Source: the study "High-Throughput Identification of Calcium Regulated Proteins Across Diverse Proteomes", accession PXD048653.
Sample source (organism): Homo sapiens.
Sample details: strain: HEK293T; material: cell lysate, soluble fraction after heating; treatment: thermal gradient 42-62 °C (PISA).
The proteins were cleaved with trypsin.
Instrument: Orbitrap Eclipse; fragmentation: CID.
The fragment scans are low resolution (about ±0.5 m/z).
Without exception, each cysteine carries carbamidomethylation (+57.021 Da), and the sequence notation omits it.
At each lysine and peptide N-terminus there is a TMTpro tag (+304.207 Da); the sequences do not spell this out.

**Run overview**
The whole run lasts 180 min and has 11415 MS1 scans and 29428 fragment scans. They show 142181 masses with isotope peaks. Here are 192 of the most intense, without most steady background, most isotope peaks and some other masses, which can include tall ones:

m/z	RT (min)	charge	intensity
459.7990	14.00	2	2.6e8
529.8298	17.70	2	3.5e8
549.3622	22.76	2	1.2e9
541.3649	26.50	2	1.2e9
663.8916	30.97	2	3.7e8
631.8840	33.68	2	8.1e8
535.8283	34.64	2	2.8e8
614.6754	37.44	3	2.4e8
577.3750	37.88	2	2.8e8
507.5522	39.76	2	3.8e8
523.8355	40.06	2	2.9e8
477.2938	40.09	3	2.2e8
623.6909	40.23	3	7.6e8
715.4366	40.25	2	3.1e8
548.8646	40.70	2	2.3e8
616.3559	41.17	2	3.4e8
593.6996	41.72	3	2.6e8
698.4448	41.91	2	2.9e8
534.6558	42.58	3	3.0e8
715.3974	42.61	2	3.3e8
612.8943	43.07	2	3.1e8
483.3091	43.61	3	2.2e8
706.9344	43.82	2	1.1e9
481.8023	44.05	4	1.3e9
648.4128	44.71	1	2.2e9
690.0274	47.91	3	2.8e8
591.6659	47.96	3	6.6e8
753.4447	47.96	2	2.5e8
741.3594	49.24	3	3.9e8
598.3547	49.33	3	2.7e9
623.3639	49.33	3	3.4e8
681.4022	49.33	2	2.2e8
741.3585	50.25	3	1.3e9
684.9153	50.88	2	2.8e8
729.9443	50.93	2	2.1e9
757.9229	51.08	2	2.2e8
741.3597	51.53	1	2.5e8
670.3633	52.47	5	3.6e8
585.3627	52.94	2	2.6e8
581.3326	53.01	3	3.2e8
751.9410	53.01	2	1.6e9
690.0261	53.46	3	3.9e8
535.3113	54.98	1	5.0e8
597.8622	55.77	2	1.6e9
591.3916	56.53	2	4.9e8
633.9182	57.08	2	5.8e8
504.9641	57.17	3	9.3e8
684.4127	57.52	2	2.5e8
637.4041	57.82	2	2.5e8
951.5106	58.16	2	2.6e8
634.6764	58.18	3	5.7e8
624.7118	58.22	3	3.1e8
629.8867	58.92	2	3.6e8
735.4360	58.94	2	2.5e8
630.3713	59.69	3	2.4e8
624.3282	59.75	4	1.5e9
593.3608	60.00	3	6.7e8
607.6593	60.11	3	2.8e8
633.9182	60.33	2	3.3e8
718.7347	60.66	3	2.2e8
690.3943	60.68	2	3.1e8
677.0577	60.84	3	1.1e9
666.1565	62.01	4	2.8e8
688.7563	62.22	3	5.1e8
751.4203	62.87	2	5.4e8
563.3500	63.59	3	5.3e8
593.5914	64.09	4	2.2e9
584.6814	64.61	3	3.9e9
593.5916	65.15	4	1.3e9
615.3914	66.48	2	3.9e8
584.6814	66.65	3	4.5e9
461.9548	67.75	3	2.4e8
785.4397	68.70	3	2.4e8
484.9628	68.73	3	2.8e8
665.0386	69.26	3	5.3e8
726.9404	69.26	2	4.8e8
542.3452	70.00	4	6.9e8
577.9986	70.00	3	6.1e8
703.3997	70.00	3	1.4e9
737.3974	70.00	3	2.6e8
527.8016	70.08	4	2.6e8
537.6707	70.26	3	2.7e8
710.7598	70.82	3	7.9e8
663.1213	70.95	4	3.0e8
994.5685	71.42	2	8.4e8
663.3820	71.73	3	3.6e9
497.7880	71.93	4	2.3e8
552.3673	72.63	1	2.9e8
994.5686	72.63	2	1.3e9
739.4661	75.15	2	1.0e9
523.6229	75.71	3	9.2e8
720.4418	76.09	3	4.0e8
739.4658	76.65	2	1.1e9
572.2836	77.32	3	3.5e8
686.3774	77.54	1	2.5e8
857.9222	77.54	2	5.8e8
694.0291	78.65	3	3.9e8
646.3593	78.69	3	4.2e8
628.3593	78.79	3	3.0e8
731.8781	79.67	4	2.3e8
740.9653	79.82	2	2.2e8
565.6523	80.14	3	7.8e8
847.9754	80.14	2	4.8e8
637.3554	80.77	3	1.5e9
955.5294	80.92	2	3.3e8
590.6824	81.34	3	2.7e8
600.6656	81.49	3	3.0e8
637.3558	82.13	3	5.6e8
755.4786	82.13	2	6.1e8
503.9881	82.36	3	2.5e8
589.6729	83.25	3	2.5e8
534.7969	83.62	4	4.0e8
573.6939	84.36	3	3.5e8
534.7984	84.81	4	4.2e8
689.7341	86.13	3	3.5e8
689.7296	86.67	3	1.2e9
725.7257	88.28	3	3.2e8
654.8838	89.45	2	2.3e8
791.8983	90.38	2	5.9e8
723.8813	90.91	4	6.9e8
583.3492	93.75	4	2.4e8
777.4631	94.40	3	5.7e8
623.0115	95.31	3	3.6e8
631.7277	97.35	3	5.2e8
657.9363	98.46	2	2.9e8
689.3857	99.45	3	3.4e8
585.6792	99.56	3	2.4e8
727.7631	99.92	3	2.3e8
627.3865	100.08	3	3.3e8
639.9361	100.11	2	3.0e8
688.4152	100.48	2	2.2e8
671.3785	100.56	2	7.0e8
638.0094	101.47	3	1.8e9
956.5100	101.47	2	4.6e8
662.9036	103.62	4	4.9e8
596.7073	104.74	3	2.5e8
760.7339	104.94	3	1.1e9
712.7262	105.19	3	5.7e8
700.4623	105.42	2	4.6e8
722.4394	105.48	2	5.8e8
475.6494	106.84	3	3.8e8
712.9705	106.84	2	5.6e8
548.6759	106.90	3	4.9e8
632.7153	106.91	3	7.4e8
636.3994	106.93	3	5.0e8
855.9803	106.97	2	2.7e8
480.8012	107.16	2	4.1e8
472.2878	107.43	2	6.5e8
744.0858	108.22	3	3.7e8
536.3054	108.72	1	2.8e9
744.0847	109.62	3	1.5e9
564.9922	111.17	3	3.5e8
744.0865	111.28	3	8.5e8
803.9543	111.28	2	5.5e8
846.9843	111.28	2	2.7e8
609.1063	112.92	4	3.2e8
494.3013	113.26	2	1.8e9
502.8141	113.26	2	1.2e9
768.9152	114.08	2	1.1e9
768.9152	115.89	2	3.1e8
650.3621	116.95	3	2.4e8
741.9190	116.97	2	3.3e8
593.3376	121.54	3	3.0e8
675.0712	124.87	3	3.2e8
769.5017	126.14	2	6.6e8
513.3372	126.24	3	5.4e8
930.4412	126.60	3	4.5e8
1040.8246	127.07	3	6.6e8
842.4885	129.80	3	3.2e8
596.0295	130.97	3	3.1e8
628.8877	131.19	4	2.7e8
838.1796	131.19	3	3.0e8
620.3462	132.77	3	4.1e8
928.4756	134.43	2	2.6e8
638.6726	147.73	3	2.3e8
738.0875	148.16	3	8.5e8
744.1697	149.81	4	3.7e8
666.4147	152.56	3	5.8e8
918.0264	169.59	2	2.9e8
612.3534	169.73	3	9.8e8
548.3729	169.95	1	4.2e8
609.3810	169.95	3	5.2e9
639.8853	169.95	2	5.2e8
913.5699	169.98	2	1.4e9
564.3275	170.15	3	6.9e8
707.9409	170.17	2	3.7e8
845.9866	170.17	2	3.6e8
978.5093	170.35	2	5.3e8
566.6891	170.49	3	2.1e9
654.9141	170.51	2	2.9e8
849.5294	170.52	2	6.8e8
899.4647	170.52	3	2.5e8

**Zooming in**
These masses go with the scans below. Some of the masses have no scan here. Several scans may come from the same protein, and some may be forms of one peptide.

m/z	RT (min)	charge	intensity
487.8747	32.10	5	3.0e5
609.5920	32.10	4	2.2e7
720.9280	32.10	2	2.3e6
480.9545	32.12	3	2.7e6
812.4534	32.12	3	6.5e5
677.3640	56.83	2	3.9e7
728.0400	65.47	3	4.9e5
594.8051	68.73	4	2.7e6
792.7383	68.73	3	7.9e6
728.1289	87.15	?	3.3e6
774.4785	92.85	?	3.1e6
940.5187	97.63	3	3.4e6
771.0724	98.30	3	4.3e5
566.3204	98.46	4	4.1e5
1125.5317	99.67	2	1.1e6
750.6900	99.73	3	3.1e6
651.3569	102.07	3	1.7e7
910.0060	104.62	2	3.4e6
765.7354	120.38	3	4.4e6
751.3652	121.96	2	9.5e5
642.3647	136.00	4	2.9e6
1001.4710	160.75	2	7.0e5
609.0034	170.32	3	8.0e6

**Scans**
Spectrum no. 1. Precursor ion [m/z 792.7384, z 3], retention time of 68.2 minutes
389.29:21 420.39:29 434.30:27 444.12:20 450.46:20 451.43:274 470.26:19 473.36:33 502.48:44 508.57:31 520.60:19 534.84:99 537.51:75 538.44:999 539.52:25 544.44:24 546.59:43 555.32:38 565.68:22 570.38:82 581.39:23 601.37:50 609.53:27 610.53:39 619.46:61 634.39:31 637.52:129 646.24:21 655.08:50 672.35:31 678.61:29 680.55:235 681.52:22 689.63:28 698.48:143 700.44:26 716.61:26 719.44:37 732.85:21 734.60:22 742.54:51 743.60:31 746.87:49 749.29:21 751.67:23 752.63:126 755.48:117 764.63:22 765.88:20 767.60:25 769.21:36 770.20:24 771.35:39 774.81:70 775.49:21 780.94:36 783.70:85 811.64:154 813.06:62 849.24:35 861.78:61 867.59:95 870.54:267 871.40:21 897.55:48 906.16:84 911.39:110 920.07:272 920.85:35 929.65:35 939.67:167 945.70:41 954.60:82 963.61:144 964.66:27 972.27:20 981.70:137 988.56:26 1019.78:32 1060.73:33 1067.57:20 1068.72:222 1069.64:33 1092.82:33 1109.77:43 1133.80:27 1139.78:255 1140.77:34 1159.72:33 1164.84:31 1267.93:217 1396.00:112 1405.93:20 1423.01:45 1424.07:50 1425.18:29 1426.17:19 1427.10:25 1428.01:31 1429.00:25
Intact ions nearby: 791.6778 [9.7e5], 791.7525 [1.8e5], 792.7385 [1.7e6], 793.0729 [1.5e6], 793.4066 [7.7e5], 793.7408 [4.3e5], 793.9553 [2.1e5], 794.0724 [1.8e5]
Best hit: EFVMQEAQQNDDVSK
Conf.: confident
Other possibilities: nothing close
Protein: Serine/threonine-protein phosphatase 4 regulatory subunit 3A (PPP4R3A, Q6IN85)
Annotation: 451.43 = y1, 538.44 = y2, 539.52 = y2 M+1, 570.38 = b7²⁺, 581.39 = b2, 637.52 = y3, 655.08 = y9²⁺, 680.55 = b3, 681.52 = b3 M+1, 698.48 = b9²⁺, 734.60 = y4-H2O, 752.63 = y4, 755.48 = b10²⁺, 783.70 = y11²⁺, 811.64 = b4, 813.06 = b11²⁺, 849.24 = y12²⁺, 867.59 = y5, 870.54 = b12²⁺, 911.39 = b13-H2O²⁺, 920.07 = b13²⁺, 939.67 = b5, 954.60 = b14-H2O²⁺, 972.27 = y14²⁺, 981.70 = y6, 1068.72 = b6, 1069.64 = b6 M+1, 1109.77 = y7, 1139.78 = b7, 1140.77 = b7 M+1, 1267.93 = b8, 1396.00 = b9

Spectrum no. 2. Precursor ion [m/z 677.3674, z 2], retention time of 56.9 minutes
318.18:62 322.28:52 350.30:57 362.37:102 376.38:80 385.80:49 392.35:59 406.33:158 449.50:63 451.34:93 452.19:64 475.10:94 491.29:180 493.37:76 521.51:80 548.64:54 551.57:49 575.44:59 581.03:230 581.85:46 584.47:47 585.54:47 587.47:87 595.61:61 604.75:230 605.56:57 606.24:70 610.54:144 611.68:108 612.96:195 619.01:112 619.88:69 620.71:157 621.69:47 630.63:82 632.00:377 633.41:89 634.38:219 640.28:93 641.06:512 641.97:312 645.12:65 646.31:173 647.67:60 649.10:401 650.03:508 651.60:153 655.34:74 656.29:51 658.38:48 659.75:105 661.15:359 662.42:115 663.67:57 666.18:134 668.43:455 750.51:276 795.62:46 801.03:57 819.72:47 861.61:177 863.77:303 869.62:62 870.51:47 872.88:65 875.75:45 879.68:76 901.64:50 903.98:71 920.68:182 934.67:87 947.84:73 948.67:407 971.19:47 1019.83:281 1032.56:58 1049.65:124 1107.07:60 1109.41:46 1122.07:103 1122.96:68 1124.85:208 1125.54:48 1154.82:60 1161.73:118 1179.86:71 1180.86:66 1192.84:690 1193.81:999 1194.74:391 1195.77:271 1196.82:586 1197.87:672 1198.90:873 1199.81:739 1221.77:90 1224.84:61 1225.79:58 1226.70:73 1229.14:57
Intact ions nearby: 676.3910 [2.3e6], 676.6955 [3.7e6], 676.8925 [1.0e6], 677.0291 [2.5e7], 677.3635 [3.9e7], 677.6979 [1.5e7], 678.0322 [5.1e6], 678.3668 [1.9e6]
Best hit: TSWALGVCR
Conf.: confident
Other possibilities: nothing close
Protein: E3 ubiquitin-protein ligase TRIM11 (TRIM11, Q96F44)
Annotation: 406.33 = b1, 475.10 = y8²⁺, 491.29 = y4, 493.37 = b2, 587.47 = y5-NH3, 604.75 = y5, 605.56 = y5 M+1, 651.60 = a3, 668.43 = prec-H2O²⁺, 750.51 = b4, 861.61 = y7, 863.77 = b5, 920.68 = b6, 948.67 = y8, 1019.83 = b7, 1161.73 = b8-H2O, 1179.86 = b8, 1180.86 = b8 M+1

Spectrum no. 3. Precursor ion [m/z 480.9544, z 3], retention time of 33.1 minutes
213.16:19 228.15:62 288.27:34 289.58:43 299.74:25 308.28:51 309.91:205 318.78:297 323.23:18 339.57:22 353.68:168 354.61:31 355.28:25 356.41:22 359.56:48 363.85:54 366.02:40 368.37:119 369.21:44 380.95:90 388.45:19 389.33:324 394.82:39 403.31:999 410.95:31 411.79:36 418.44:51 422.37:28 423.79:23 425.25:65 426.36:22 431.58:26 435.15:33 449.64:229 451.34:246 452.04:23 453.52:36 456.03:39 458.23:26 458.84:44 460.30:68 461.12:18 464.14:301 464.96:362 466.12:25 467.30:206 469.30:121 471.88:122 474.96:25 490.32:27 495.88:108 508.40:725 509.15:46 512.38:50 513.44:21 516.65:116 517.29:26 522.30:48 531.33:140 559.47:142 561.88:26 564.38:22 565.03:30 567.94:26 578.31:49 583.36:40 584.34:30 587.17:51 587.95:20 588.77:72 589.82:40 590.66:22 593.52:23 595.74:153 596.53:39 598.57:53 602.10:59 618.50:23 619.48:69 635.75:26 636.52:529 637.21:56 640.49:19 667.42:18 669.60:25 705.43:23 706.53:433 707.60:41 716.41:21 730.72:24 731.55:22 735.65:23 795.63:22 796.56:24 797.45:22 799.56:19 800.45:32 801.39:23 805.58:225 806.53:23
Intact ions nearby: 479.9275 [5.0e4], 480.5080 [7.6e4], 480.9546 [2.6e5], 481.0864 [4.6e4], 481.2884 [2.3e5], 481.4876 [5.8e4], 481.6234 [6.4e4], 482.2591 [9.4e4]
Best hit: ICQVQGK
Conf.: confident
Other possibilities: nothing close
Protein: Serine/threonine-protein phosphatase 4 regulatory subunit 3A (PPP4R3A, Q6IN85) (or a close relative)
Annotation: 318.78 = y3²⁺, 368.37 = y4²⁺, 403.31 = b4²⁺, 418.44 = b1, 451.34 = y1, 467.30 = b5²⁺, 495.88 = b6²⁺, 508.40 = y2, 636.52 = y3, 706.53 = b3, 707.60 = b3 M+1, 735.65 = y4, 805.58 = b4, 806.53 = b4 M+1

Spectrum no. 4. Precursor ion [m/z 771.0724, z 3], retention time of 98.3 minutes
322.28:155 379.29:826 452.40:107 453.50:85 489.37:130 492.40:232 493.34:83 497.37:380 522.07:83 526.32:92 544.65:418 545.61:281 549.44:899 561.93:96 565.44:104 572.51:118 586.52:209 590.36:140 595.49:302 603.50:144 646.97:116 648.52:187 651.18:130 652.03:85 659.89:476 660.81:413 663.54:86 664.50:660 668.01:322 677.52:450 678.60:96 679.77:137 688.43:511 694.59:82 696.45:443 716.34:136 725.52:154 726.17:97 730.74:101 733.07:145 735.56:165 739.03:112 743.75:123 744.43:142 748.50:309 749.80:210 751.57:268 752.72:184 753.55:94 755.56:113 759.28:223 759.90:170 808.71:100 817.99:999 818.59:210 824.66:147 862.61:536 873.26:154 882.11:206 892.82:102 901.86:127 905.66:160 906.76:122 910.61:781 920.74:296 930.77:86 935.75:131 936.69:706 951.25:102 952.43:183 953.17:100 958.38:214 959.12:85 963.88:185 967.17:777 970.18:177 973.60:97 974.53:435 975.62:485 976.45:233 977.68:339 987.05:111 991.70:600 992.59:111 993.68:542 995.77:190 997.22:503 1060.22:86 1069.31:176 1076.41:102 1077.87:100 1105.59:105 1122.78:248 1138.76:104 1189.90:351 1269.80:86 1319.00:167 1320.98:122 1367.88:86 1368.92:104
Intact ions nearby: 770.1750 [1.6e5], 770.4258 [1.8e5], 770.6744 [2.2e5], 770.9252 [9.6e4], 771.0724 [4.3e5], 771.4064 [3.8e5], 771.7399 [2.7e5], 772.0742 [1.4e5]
Best hit: M(ox)LVSGQGPVMENAQGLGFR
Conf.: probable
Other possibilities: nothing close
Protein: Haloacid dehalogenase-like hydrolase domain-containing 5 (HDHD5, Q9BXW7)
Annotation: 322.28 = y2, 379.29 = y3, 452.40 = b1, 492.40 = y4, 493.34 = y4 M+1, 549.44 = y5, 561.93 = y10²⁺, 565.44 = b2, 595.49 = b9²⁺, 659.89 = y12²⁺, 664.50 = b3, 677.52 = y6, 678.60 = y6 M+1, 688.43 = y13²⁺, 725.52 = b11²⁺, 748.50 = y7, 751.57 = b4, 817.99 = b13²⁺, 824.66 = y16²⁺, 862.61 = y8, 873.26 = b14-H2O²⁺, 882.11 = b14²⁺, 910.61 = b15²⁺, 930.77 = y18²⁺, 936.69 = b6, 967.17 = b16²⁺, 975.62 = b7-H2O, 976.45 = b7-H2O M+1, 991.70 = y9, 992.59 = y9 M+1, 993.68 = b7, 995.77 = b17²⁺, 1069.31 = b18²⁺, 1189.90 = b9

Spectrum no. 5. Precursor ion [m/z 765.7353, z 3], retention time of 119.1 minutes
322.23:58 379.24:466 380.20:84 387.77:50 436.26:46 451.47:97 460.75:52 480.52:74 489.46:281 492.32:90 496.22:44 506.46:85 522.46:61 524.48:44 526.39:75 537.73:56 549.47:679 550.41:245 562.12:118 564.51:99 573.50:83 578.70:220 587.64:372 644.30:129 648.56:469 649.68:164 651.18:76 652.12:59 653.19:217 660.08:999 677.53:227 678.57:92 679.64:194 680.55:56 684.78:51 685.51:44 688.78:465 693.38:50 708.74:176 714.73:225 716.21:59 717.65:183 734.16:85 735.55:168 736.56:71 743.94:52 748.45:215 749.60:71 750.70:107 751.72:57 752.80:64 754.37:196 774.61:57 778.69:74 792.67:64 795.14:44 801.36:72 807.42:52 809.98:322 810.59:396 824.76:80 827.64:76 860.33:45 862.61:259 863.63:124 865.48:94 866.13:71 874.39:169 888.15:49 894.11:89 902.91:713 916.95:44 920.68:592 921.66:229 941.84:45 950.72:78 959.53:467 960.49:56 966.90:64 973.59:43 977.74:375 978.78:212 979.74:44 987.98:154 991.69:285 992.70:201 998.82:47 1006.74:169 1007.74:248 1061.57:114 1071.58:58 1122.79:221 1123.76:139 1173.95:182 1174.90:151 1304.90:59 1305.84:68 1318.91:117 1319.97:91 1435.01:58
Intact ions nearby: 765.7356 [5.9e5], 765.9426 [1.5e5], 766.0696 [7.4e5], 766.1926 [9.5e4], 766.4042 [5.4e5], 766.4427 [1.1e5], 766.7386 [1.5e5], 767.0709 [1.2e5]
Against scan 4, this peptide measures about 16.01 Da lighter. Shared peaks include scan 4's y6, y7, y8, y9, y10²⁺, y12²⁺, y13²⁺ and y16²⁺. Shifted by that mass: scan 4's b1 to 436.26, b3 to 648.56, b4 to 735.55, b6 to 920.68, b7 to 977.74.
Best hit: MLVSGQGPVMENAQGLGFR
Conf.: confident
Other possibilities: nothing close
Protein: Haloacid dehalogenase-like hydrolase domain-containing 5 (HDHD5, Q9BXW7)
Annotation: 322.23 = y2, 379.24 = y3, 380.20 = y3 M+1, 436.26 = b1, 489.46 = b7²⁺, 492.32 = y4, 549.47 = y5 or b2, 562.12 = y10²⁺, 578.70 = b9-H2O²⁺, 587.64 = b9²⁺, 648.56 = b3, 649.68 = b3 M+1, 653.19 = b10²⁺, 660.08 = y12²⁺, 677.53 = y6, 678.57 = y6 M+1, 679.64 = y13-H2O²⁺, 688.78 = y13²⁺, 708.74 = b11-H2O²⁺, 717.65 = b11²⁺ or b4-H2O, 735.55 = b4, 736.56 = b4 M+1, 748.45 = y7, 749.60 = y7 M+1, 792.67 = b5, 809.98 = b13²⁺, 824.76 = y16²⁺, 862.61 = y8, 863.63 = y8 M+1, 874.39 = y17²⁺ or b14²⁺, 902.91 = b15²⁺, 920.68 = b6, 921.66 = b6 M+1, 973.59 = y9-H2O, 977.74 = b7, 978.78 = b7 M+1, 987.98 = b17²⁺, 991.69 = y9, 992.70 = y9 M+1, 1122.79 = y10, 1123.76 = y10 M+1, 1173.95 = b9, 1174.90 = b9 M+1, 1304.90 = b10, 1318.91 = y12, 1319.97 = y12 M+1

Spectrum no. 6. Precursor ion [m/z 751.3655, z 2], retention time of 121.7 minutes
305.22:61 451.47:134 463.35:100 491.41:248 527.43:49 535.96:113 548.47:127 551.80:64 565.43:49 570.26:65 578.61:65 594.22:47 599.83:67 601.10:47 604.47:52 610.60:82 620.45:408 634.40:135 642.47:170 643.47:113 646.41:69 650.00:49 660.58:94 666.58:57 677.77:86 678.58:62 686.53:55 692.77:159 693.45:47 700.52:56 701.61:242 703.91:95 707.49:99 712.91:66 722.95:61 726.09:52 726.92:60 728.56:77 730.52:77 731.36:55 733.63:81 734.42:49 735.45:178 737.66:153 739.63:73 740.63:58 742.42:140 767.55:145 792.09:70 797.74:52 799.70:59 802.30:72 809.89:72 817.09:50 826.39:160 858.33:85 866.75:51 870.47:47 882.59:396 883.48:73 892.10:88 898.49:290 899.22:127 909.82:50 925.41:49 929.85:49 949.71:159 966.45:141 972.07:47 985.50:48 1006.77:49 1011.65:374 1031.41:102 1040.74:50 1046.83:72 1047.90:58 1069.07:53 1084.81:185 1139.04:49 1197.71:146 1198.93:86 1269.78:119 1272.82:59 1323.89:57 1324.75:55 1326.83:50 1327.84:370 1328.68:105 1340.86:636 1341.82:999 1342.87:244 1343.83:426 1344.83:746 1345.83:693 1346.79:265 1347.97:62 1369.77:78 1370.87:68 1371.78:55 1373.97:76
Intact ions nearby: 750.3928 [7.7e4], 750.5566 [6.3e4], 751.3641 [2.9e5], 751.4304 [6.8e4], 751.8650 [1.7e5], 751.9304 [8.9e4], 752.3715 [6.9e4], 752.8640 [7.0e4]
Best hit: none found

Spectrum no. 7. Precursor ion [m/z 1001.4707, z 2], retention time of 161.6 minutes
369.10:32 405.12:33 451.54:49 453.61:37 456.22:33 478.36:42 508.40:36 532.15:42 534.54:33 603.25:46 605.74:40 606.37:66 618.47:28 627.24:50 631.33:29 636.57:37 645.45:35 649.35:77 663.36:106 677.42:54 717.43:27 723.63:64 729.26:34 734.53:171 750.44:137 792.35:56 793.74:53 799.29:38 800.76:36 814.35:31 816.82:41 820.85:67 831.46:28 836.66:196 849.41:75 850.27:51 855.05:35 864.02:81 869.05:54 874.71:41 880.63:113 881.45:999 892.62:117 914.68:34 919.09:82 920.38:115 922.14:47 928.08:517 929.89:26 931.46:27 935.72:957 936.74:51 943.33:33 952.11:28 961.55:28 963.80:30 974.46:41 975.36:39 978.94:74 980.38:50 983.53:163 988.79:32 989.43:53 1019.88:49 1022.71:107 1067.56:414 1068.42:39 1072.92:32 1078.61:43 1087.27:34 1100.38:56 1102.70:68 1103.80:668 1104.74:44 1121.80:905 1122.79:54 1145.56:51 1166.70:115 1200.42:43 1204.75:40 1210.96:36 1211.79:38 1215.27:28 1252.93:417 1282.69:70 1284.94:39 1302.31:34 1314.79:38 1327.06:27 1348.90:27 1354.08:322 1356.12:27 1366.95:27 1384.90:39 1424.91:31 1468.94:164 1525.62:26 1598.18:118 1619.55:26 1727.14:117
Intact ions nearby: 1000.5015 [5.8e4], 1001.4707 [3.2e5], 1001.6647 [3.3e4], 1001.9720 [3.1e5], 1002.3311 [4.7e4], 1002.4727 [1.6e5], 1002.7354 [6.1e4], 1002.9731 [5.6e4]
Best hit: AMESLVSVMTDEEGAE
Conf.: confident
Other possibilities: nothing close
Protein: Isoform 8 of Dystrophin (DMD, P11532-14) (or a close relative)
Annotation: 534.54 = y5, 618.47 = b3-H2O, 636.57 = b3, 649.35 = y6, 723.63 = b4, 750.44 = y7, 836.66 = b5, 881.45 = y8, 935.72 = b6, 936.74 = b6 M+1, 1022.71 = b7, 1067.56 = y10, 1068.42 = y10 M+1, 1103.80 = b8-H2O, 1104.74 = b8-H2O M+1, 1121.80 = b8, 1122.79 = b8 M+1, 1166.70 = y11, 1252.93 = b9, 1354.08 = b10, 1468.94 = b11, 1727.14 = b13

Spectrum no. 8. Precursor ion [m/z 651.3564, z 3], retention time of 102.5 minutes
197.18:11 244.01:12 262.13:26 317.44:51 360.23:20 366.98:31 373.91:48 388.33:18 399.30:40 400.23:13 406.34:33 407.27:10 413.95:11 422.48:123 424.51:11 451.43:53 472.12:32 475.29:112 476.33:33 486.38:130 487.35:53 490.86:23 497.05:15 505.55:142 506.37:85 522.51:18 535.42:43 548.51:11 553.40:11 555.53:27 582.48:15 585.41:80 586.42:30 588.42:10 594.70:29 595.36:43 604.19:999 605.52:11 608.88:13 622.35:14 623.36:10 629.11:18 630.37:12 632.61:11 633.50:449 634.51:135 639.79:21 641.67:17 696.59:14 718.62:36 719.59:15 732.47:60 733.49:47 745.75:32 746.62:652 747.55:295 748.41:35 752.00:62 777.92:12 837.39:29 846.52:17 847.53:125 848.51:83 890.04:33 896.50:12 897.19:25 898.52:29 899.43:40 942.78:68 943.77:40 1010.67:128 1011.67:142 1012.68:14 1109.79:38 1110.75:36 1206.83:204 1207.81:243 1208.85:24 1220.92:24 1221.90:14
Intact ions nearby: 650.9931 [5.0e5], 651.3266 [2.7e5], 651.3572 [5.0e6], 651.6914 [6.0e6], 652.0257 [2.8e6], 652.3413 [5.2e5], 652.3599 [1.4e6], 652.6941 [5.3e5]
Best hit: TVQIPVYDFVSHSR
Conf.: confident
Other possibilities: nothing close
Protein: Uridine-cytidine kinase 2 (UCK2, Q9BZX2)
Annotation: 366.98 = y6²⁺, 399.30 = y3, 400.23 = y3 M+1, 406.34 = b1, 407.27 = b1 M+1, 422.48 = b5²⁺, 486.38 = y4, 505.55 = b2, 555.53 = y9²⁺, 585.41 = y5, 586.42 = y5 M+1, 604.19 = y10²⁺, 633.50 = b3, 634.51 = b3 M+1, 718.62 = a4, 732.47 = y6, 746.62 = b4, 747.55 = b4 M+1, 847.53 = y7, 848.51 = y7 M+1, 942.78 = b6, 943.77 = b6 M+1, 1010.67 = y8, 1109.79 = y9, 1206.83 = y10, 1220.92 = b8, 1221.90 = b8 M+1

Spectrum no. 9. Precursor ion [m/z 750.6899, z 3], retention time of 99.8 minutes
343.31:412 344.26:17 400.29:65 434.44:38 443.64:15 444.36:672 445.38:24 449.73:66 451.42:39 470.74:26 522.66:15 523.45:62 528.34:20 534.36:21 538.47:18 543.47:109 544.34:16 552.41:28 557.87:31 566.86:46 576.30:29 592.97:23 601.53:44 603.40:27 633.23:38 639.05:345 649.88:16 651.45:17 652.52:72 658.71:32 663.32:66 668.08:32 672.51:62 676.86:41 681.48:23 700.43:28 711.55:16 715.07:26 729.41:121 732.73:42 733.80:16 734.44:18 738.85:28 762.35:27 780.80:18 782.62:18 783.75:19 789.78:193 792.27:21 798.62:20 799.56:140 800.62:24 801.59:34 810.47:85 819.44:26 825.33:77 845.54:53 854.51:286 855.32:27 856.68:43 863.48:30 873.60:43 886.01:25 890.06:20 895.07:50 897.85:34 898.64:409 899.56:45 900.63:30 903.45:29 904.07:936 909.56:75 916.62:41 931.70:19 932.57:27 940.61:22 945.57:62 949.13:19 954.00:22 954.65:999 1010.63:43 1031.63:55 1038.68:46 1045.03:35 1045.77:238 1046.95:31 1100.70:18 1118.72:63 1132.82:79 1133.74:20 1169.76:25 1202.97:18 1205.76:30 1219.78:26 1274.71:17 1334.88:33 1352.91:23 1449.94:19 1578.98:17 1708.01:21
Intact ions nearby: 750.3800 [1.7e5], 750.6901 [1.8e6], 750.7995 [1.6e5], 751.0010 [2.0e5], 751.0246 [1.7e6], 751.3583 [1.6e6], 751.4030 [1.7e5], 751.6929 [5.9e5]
Best hit: ESMFVFSSDDEEVTPAR
Conf.: confident
Other possibilities: nothing close
Protein: Sestrin-1 (SESN1, Q9Y6P5)
Annotation: 343.31 = y3, 434.44 = b1, 444.36 = y4, 445.38 = y4 M+1, 543.47 = y5, 544.34 = y5 M+1, 603.40 = y11²⁺, 652.52 = b3, 672.51 = y6, 676.86 = y12²⁺, 789.78 = b11²⁺, 799.56 = b4, 800.62 = b4 M+1, 801.59 = y7, 845.54 = b12-H2O²⁺, 854.51 = b12²⁺, 895.07 = b13-H2O²⁺, 898.64 = b5, 904.07 = b13²⁺, 916.62 = y8, 954.65 = b14²⁺, 1031.63 = y9, 1038.68 = b16²⁺, 1045.77 = b6, 1046.95 = b6 M+1, 1118.72 = y10, 1132.82 = b7, 1133.74 = b7 M+1, 1205.76 = y11, 1219.78 = b8, 1334.88 = b9, 1708.01 = b12

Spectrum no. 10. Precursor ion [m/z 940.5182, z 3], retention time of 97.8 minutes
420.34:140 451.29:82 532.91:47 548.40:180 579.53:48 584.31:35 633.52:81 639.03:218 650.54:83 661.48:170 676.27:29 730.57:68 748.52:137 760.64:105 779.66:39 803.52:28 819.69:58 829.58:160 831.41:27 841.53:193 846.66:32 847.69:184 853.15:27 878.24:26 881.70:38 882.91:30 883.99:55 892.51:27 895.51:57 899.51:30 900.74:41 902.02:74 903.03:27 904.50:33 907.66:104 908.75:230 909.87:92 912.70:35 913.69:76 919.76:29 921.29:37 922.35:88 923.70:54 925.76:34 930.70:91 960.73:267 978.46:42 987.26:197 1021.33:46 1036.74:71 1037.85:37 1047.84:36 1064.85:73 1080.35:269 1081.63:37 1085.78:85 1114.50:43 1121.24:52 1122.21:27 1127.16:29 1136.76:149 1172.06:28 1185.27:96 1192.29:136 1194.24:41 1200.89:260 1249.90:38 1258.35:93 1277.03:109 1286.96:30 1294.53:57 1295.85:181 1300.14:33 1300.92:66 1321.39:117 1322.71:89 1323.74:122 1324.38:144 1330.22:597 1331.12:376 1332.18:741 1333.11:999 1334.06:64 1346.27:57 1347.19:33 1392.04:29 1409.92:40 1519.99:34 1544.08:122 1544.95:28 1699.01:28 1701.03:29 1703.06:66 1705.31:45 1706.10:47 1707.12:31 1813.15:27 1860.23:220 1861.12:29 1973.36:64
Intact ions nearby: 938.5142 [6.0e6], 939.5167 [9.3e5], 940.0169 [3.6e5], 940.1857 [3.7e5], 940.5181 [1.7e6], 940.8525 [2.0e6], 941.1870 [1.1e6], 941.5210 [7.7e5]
Best hit: DQISVLPNEQDLVREEAQK
Conf.: confident
Other possibilities: nothing close
Protein: C-Jun-amino-terminal kinase-interacting protein 4 (SPAG9, O60271)
Annotation: 420.34 = b1, 532.91 = y6²⁺, 548.40 = b2, 579.53 = y2, 633.52 = a3 or y3-NH3, 639.03 = y8²⁺, 650.54 = y3, 661.48 = b3, 730.57 = b4-H2O, 748.52 = b4, 760.64 = y10²⁺, 779.66 = y4, 847.69 = b5, 908.75 = y5, 909.87 = y5 M+1, 930.70 = y13²⁺, 960.73 = b6, 987.26 = y14²⁺, 1021.33 = b15²⁺, 1036.74 = y15²⁺, 1064.85 = y6, 1080.35 = y16²⁺, 1085.78 = b16²⁺, 1121.24 = b17²⁺, 1136.76 = y17²⁺, 1185.27 = b18²⁺, 1200.89 = y18²⁺, 1277.03 = y8, 1300.92 = b9, 1392.04 = y9, 1519.99 = y10, 1544.08 = b11, 1544.95 = b11 M+1, 1860.23 = y13, 1861.12 = y13 M+1

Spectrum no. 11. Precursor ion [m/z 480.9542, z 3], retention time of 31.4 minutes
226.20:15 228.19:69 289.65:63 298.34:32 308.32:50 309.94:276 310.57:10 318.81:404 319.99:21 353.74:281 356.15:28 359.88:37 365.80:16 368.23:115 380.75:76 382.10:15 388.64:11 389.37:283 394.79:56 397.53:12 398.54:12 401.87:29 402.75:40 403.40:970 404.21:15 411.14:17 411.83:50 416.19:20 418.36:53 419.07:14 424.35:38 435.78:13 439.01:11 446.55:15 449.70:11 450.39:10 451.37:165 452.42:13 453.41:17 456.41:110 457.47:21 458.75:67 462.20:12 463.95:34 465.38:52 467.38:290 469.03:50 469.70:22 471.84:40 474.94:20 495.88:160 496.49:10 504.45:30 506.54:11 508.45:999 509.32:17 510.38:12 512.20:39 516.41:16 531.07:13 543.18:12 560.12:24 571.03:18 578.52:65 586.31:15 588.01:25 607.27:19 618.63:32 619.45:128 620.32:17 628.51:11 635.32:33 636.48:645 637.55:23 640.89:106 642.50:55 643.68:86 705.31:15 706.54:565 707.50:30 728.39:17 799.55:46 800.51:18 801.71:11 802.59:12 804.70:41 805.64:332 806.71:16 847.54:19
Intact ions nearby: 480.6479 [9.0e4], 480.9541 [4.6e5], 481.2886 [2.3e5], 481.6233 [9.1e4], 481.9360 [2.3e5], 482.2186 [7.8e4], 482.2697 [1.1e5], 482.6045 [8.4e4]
Same precursor as scan 3, but 2 min earlier. Shared peaks include scan 3's b4²⁺, b5²⁺, b6²⁺, y1, y2, y3, y3²⁺ and y4²⁺.
Best hit: ICQVQGK
Conf.: confident
Other possibilities: nothing close
Protein: Serine/threonine-protein phosphatase 4 regulatory subunit 3A (PPP4R3A, Q6IN85) (or a close relative)
Annotation: 318.81 = y3²⁺, 353.74 = b3²⁺, 368.23 = y4²⁺, 403.40 = b4²⁺, 418.36 = b1, 451.37 = y1, 452.42 = y1 M+1, 467.38 = b5²⁺, 495.88 = b6²⁺, 508.45 = y2, 509.32 = y2 M+1, 578.52 = b2, 619.45 = y3-NH3, 620.32 = y3-NH3 M+1, 636.48 = y3, 637.55 = y3 M+1, 706.54 = b3, 707.50 = b3 M+1, 805.64 = b4, 806.71 = b4 M+1

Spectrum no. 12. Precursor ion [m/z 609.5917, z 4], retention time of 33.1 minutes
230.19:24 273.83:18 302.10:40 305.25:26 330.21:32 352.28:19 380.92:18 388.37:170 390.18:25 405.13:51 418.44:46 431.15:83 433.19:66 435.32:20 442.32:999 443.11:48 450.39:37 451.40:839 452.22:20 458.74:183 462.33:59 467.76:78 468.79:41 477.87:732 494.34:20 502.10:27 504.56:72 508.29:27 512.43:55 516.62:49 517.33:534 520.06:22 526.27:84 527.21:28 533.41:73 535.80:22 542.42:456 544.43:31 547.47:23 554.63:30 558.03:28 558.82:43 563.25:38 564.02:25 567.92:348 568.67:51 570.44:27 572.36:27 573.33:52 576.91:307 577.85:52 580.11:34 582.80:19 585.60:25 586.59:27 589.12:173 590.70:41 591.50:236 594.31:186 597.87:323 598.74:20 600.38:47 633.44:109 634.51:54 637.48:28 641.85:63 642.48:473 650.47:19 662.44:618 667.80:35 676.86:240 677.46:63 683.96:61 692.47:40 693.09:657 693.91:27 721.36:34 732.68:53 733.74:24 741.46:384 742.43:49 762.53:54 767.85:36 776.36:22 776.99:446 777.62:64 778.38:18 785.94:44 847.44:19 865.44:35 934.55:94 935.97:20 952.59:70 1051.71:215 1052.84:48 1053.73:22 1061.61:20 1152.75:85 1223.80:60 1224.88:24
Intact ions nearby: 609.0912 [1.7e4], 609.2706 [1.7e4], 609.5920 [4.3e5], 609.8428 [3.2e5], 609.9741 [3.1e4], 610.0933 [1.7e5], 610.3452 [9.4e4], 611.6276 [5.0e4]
Best hit: EEASGSSVTAEEAKK
Conf.: confident
Other possibilities: nothing close
Protein: X-ray repair cross-complementing protein 5 (XRCC5, P13010)
Annotation: 442.32 = y2²⁺, 451.40 = y1, 452.22 = y1 M+1, 477.87 = y3²⁺, 517.33 = b8-H2O²⁺, 526.27 = b8²⁺, 542.42 = y4²⁺, 567.92 = b9-H2O²⁺, 576.91 = b9²⁺, 642.48 = y6²⁺, 676.86 = b11²⁺, 693.09 = y7²⁺, 721.36 = b4, 741.46 = b12²⁺, 776.99 = b13²⁺, 865.44 = b6, 934.55 = b7-H2O, 952.59 = b7, 1051.71 = b8, 1052.84 = b8 M+1, 1152.75 = b9, 1223.80 = b10, 1224.88 = b10 M+1

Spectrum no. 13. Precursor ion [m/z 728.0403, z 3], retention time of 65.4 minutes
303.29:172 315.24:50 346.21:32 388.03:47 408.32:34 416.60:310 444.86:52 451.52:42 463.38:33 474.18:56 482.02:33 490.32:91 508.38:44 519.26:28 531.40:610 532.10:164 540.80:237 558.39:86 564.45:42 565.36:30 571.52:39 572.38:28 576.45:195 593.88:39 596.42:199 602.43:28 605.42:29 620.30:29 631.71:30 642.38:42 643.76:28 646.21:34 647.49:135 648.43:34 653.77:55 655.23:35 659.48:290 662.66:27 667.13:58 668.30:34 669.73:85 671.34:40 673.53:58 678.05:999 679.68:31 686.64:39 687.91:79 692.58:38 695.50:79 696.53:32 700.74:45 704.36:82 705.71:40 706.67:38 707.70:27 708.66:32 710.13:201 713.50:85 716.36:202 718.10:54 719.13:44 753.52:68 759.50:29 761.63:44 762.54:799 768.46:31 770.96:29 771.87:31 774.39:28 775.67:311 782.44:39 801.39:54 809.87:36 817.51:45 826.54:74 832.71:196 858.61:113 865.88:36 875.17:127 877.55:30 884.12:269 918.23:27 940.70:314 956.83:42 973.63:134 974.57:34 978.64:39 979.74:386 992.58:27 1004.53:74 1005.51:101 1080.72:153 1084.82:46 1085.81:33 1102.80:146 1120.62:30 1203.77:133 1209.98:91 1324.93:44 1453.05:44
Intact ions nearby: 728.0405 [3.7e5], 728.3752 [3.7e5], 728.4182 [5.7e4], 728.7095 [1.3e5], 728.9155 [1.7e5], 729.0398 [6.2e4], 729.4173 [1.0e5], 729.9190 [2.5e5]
Best hit: ASLAQGFTEDQAQDIQR
Conf.: confident
Other possibilities: nothing close
Protein: Fanconi anemia group G protein (FANCG, O15287)
Annotation: 303.29 = y2, 416.60 = y3, 463.38 = b2, 531.40 = y4, 532.10 = b8-H2O²⁺, 540.80 = b8²⁺, 576.45 = b3, 596.42 = b9-H2O²⁺, 602.43 = y10²⁺, 647.49 = b4, 648.43 = b4 M+1, 659.48 = y5, 704.36 = y12²⁺, 713.50 = y6-NH3, 762.54 = b12²⁺, 775.67 = b5, 826.54 = b13²⁺, 832.71 = b6, 858.61 = y7, 875.17 = b14-H2O²⁺, 884.12 = b14²⁺, 940.70 = b15²⁺, 973.63 = y8, 974.57 = y8 M+1, 979.74 = b7, 1080.72 = b8, 1102.80 = y9, 1203.77 = y10, 1324.93 = b10

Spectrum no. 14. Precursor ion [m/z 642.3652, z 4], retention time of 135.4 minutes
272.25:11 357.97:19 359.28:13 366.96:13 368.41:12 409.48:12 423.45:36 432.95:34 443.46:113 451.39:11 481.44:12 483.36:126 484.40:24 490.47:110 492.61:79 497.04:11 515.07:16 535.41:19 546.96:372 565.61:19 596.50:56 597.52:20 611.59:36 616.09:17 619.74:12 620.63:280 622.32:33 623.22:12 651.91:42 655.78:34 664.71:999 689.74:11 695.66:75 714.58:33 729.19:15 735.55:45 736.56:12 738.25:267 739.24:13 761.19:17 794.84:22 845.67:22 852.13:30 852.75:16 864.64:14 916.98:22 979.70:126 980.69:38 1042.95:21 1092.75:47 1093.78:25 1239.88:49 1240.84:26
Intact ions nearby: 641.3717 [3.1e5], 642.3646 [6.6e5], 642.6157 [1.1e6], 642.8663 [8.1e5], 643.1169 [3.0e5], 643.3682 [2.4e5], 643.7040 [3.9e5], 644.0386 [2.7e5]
Best hit: TDTLEDLFPTTKIPNPR
Conf.: confident
Other possibilities: nothing close
Protein: X-ray repair cross-complementing protein 5 (XRCC5, P13010)
Annotation: 443.46 = y9³⁺, 483.36 = y4, 484.40 = y4 M+1, 490.47 = b6²⁺, 546.96 = b7²⁺, 596.50 = y5, 597.52 = y5 M+1, 620.63 = b8²⁺, 622.32 = b3, 623.22 = b3 M+1, 664.71 = y9²⁺, 735.55 = b4, 736.56 = b4 M+1, 738.25 = y10²⁺, 794.84 = y11²⁺, 852.13 = y12²⁺, 864.64 = b5, 979.70 = b6, 980.69 = b6 M+1, 1042.95 = b13²⁺, 1092.75 = b7, 1093.78 = b7 M+1, 1239.88 = b8, 1240.84 = b8 M+1

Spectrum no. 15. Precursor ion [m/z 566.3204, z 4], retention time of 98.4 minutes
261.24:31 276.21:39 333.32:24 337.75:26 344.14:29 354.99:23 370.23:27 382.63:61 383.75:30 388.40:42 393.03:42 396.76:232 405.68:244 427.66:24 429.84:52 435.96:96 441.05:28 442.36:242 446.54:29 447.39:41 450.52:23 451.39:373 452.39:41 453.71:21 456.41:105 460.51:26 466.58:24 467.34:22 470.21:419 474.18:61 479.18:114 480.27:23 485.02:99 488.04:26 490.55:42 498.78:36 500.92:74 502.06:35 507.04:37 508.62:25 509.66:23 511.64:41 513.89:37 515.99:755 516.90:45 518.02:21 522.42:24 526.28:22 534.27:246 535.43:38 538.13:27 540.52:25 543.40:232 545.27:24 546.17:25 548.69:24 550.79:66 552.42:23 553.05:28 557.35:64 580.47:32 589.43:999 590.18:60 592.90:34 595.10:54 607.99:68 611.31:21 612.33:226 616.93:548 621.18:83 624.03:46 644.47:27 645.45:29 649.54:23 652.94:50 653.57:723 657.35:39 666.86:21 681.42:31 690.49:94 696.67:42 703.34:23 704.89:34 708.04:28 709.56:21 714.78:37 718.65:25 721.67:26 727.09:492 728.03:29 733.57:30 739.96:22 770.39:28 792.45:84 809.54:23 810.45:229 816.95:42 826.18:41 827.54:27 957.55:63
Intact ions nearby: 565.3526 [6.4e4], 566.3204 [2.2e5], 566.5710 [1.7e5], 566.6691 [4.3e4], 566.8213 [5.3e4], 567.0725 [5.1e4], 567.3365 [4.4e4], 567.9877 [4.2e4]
Best hit: CM(ox)PTFQFFKK
Conf.: confident
Other possibilities: nothing close
Protein: Thioredoxin (TXN, P10599)
Annotation: 435.96 = y5³⁺, 442.36 = y2²⁺, 451.39 = y1, 452.39 = y1 M+1, 470.21 = b5-H2O²⁺, 479.18 = b5²⁺, 485.02 = y6³⁺, 515.99 = y3²⁺, 534.27 = b6-H2O²⁺, 543.40 = b6²⁺, 589.43 = y4²⁺, 612.33 = b2, 616.93 = b7²⁺, 653.57 = y5²⁺, 690.49 = b8²⁺, 727.09 = y6²⁺, 792.45 = b4-H2O, 810.45 = b4, 957.55 = b5

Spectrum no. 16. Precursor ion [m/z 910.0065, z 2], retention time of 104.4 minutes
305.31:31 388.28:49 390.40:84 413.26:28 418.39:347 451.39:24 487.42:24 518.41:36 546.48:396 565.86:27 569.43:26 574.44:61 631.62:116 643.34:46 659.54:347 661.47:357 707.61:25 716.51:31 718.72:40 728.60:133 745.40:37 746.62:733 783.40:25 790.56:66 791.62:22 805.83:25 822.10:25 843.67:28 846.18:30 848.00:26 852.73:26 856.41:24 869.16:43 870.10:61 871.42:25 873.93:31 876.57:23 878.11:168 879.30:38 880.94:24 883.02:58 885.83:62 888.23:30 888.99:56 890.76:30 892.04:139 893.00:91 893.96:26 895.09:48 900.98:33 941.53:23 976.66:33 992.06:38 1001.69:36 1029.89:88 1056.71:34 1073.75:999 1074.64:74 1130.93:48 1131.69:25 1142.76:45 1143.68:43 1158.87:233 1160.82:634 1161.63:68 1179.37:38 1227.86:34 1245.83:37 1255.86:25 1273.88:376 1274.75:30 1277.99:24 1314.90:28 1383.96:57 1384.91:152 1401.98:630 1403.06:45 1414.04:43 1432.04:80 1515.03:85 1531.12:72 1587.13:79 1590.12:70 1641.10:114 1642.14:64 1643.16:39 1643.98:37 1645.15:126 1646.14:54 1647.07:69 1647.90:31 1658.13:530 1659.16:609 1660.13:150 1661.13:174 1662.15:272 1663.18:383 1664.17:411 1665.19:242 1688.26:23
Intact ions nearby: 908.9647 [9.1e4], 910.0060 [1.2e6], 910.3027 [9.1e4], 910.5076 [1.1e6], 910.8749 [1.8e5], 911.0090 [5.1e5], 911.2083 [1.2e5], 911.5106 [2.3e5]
Best hit: LQLSPWESSVVNR
Conf.: confident
Other possibilities: nothing close
Protein: Ensconsin (MAP7, Q14244)
Annotation: 388.28 = y3, 390.40 = a1, 418.39 = b1, 487.42 = y4, 518.41 = a2, 546.48 = b2, 574.44 = y5, 631.62 = a3, 659.54 = b3, 661.47 = y6, 718.72 = a4, 728.60 = b4-H2O, 746.62 = b4, 790.56 = y7, 791.62 = y7 M+1, 843.67 = b5, 976.66 = y8, 1029.89 = b6, 1056.71 = y9-NH3, 1073.75 = y9, 1074.64 = y9 M+1, 1142.76 = y10-H2O, 1158.87 = b7, 1160.82 = y10, 1161.63 = y10 M+1, 1227.86 = b8-H2O, 1245.83 = b8, 1255.86 = y11-H2O, 1273.88 = y11, 1274.75 = y11 M+1, 1314.90 = b9-H2O, 1383.96 = y12-H2O, 1384.91 = y12-NH3, 1401.98 = y12, 1403.06 = y12 M+1, 1414.04 = b10-H2O, 1432.04 = b10, 1531.12 = b11, 1645.15 = b12, 1646.14 = b12 M+1

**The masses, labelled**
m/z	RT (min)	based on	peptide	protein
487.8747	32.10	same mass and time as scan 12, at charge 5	EEASGSSVTAEEAKK	XRCC5
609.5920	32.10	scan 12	EEASGSSVTAEEAKK	XRCC5
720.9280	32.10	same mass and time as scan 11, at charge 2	ICQVQGK	PPP4R3A (or a close relative)
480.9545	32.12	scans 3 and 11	ICQVQGK	PPP4R3A (or a close relative)
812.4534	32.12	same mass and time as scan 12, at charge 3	EEASGSSVTAEEAKK	XRCC5
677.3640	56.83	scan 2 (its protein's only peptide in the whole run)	TSWALGVCR	TRIM11 (rests on one peptide)
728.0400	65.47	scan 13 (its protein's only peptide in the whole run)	ASLAQGFTEDQAQDIQR	FANCG (rests on one peptide)
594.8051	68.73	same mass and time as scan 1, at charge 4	EFVMQEAQQNDDVSK	PPP4R3A
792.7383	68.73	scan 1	EFVMQEAQQNDDVSK	PPP4R3A
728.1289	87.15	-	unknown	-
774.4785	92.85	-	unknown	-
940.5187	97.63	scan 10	DQISVLPNEQDLVREEAQK	SPAG9
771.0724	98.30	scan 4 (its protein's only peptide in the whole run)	M(ox)LVSGQGPVMENAQGLGFR	HDHD5 (rests on one peptide)
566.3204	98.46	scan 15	CM(ox)PTFQFFKK	TXN
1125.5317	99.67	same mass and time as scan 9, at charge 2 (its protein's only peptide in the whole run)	ESMFVFSSDDEEVTPAR	SESN1 (rests on one peptide)
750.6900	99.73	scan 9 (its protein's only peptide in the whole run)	ESMFVFSSDDEEVTPAR	SESN1 (rests on one peptide)
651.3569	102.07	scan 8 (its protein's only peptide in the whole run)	TVQIPVYDFVSHSR	UCK2 (rests on one peptide)
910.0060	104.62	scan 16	LQLSPWESSVVNR	MAP7
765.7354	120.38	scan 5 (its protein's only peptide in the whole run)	MLVSGQGPVMENAQGLGFR	HDHD5 (rests on one peptide)
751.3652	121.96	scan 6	unknown	-
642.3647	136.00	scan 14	TDTLEDLFPTTKIPNPR	XRCC5
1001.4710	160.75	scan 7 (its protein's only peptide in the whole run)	AMESLVSVMTDEEGAE	DMD (or a close relative) (rests on one peptide)
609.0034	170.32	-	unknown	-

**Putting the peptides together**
- Scans 1, 3 and 11: 2 peptides of Serine/threonine-protein phosphatase 4 regulatory subunit 3A (PPP4R3A, Q6IN85). These scans cover residues 97-103 and 398-412 of its 833 residues. 1 of the peptides could also come from a close relative.
- Scans 12 and 14: 2 peptides of X-ray repair cross-complementing protein 5 (XRCC5, P13010). These scans cover residues 470-486 and 689-703 of its 732 residues.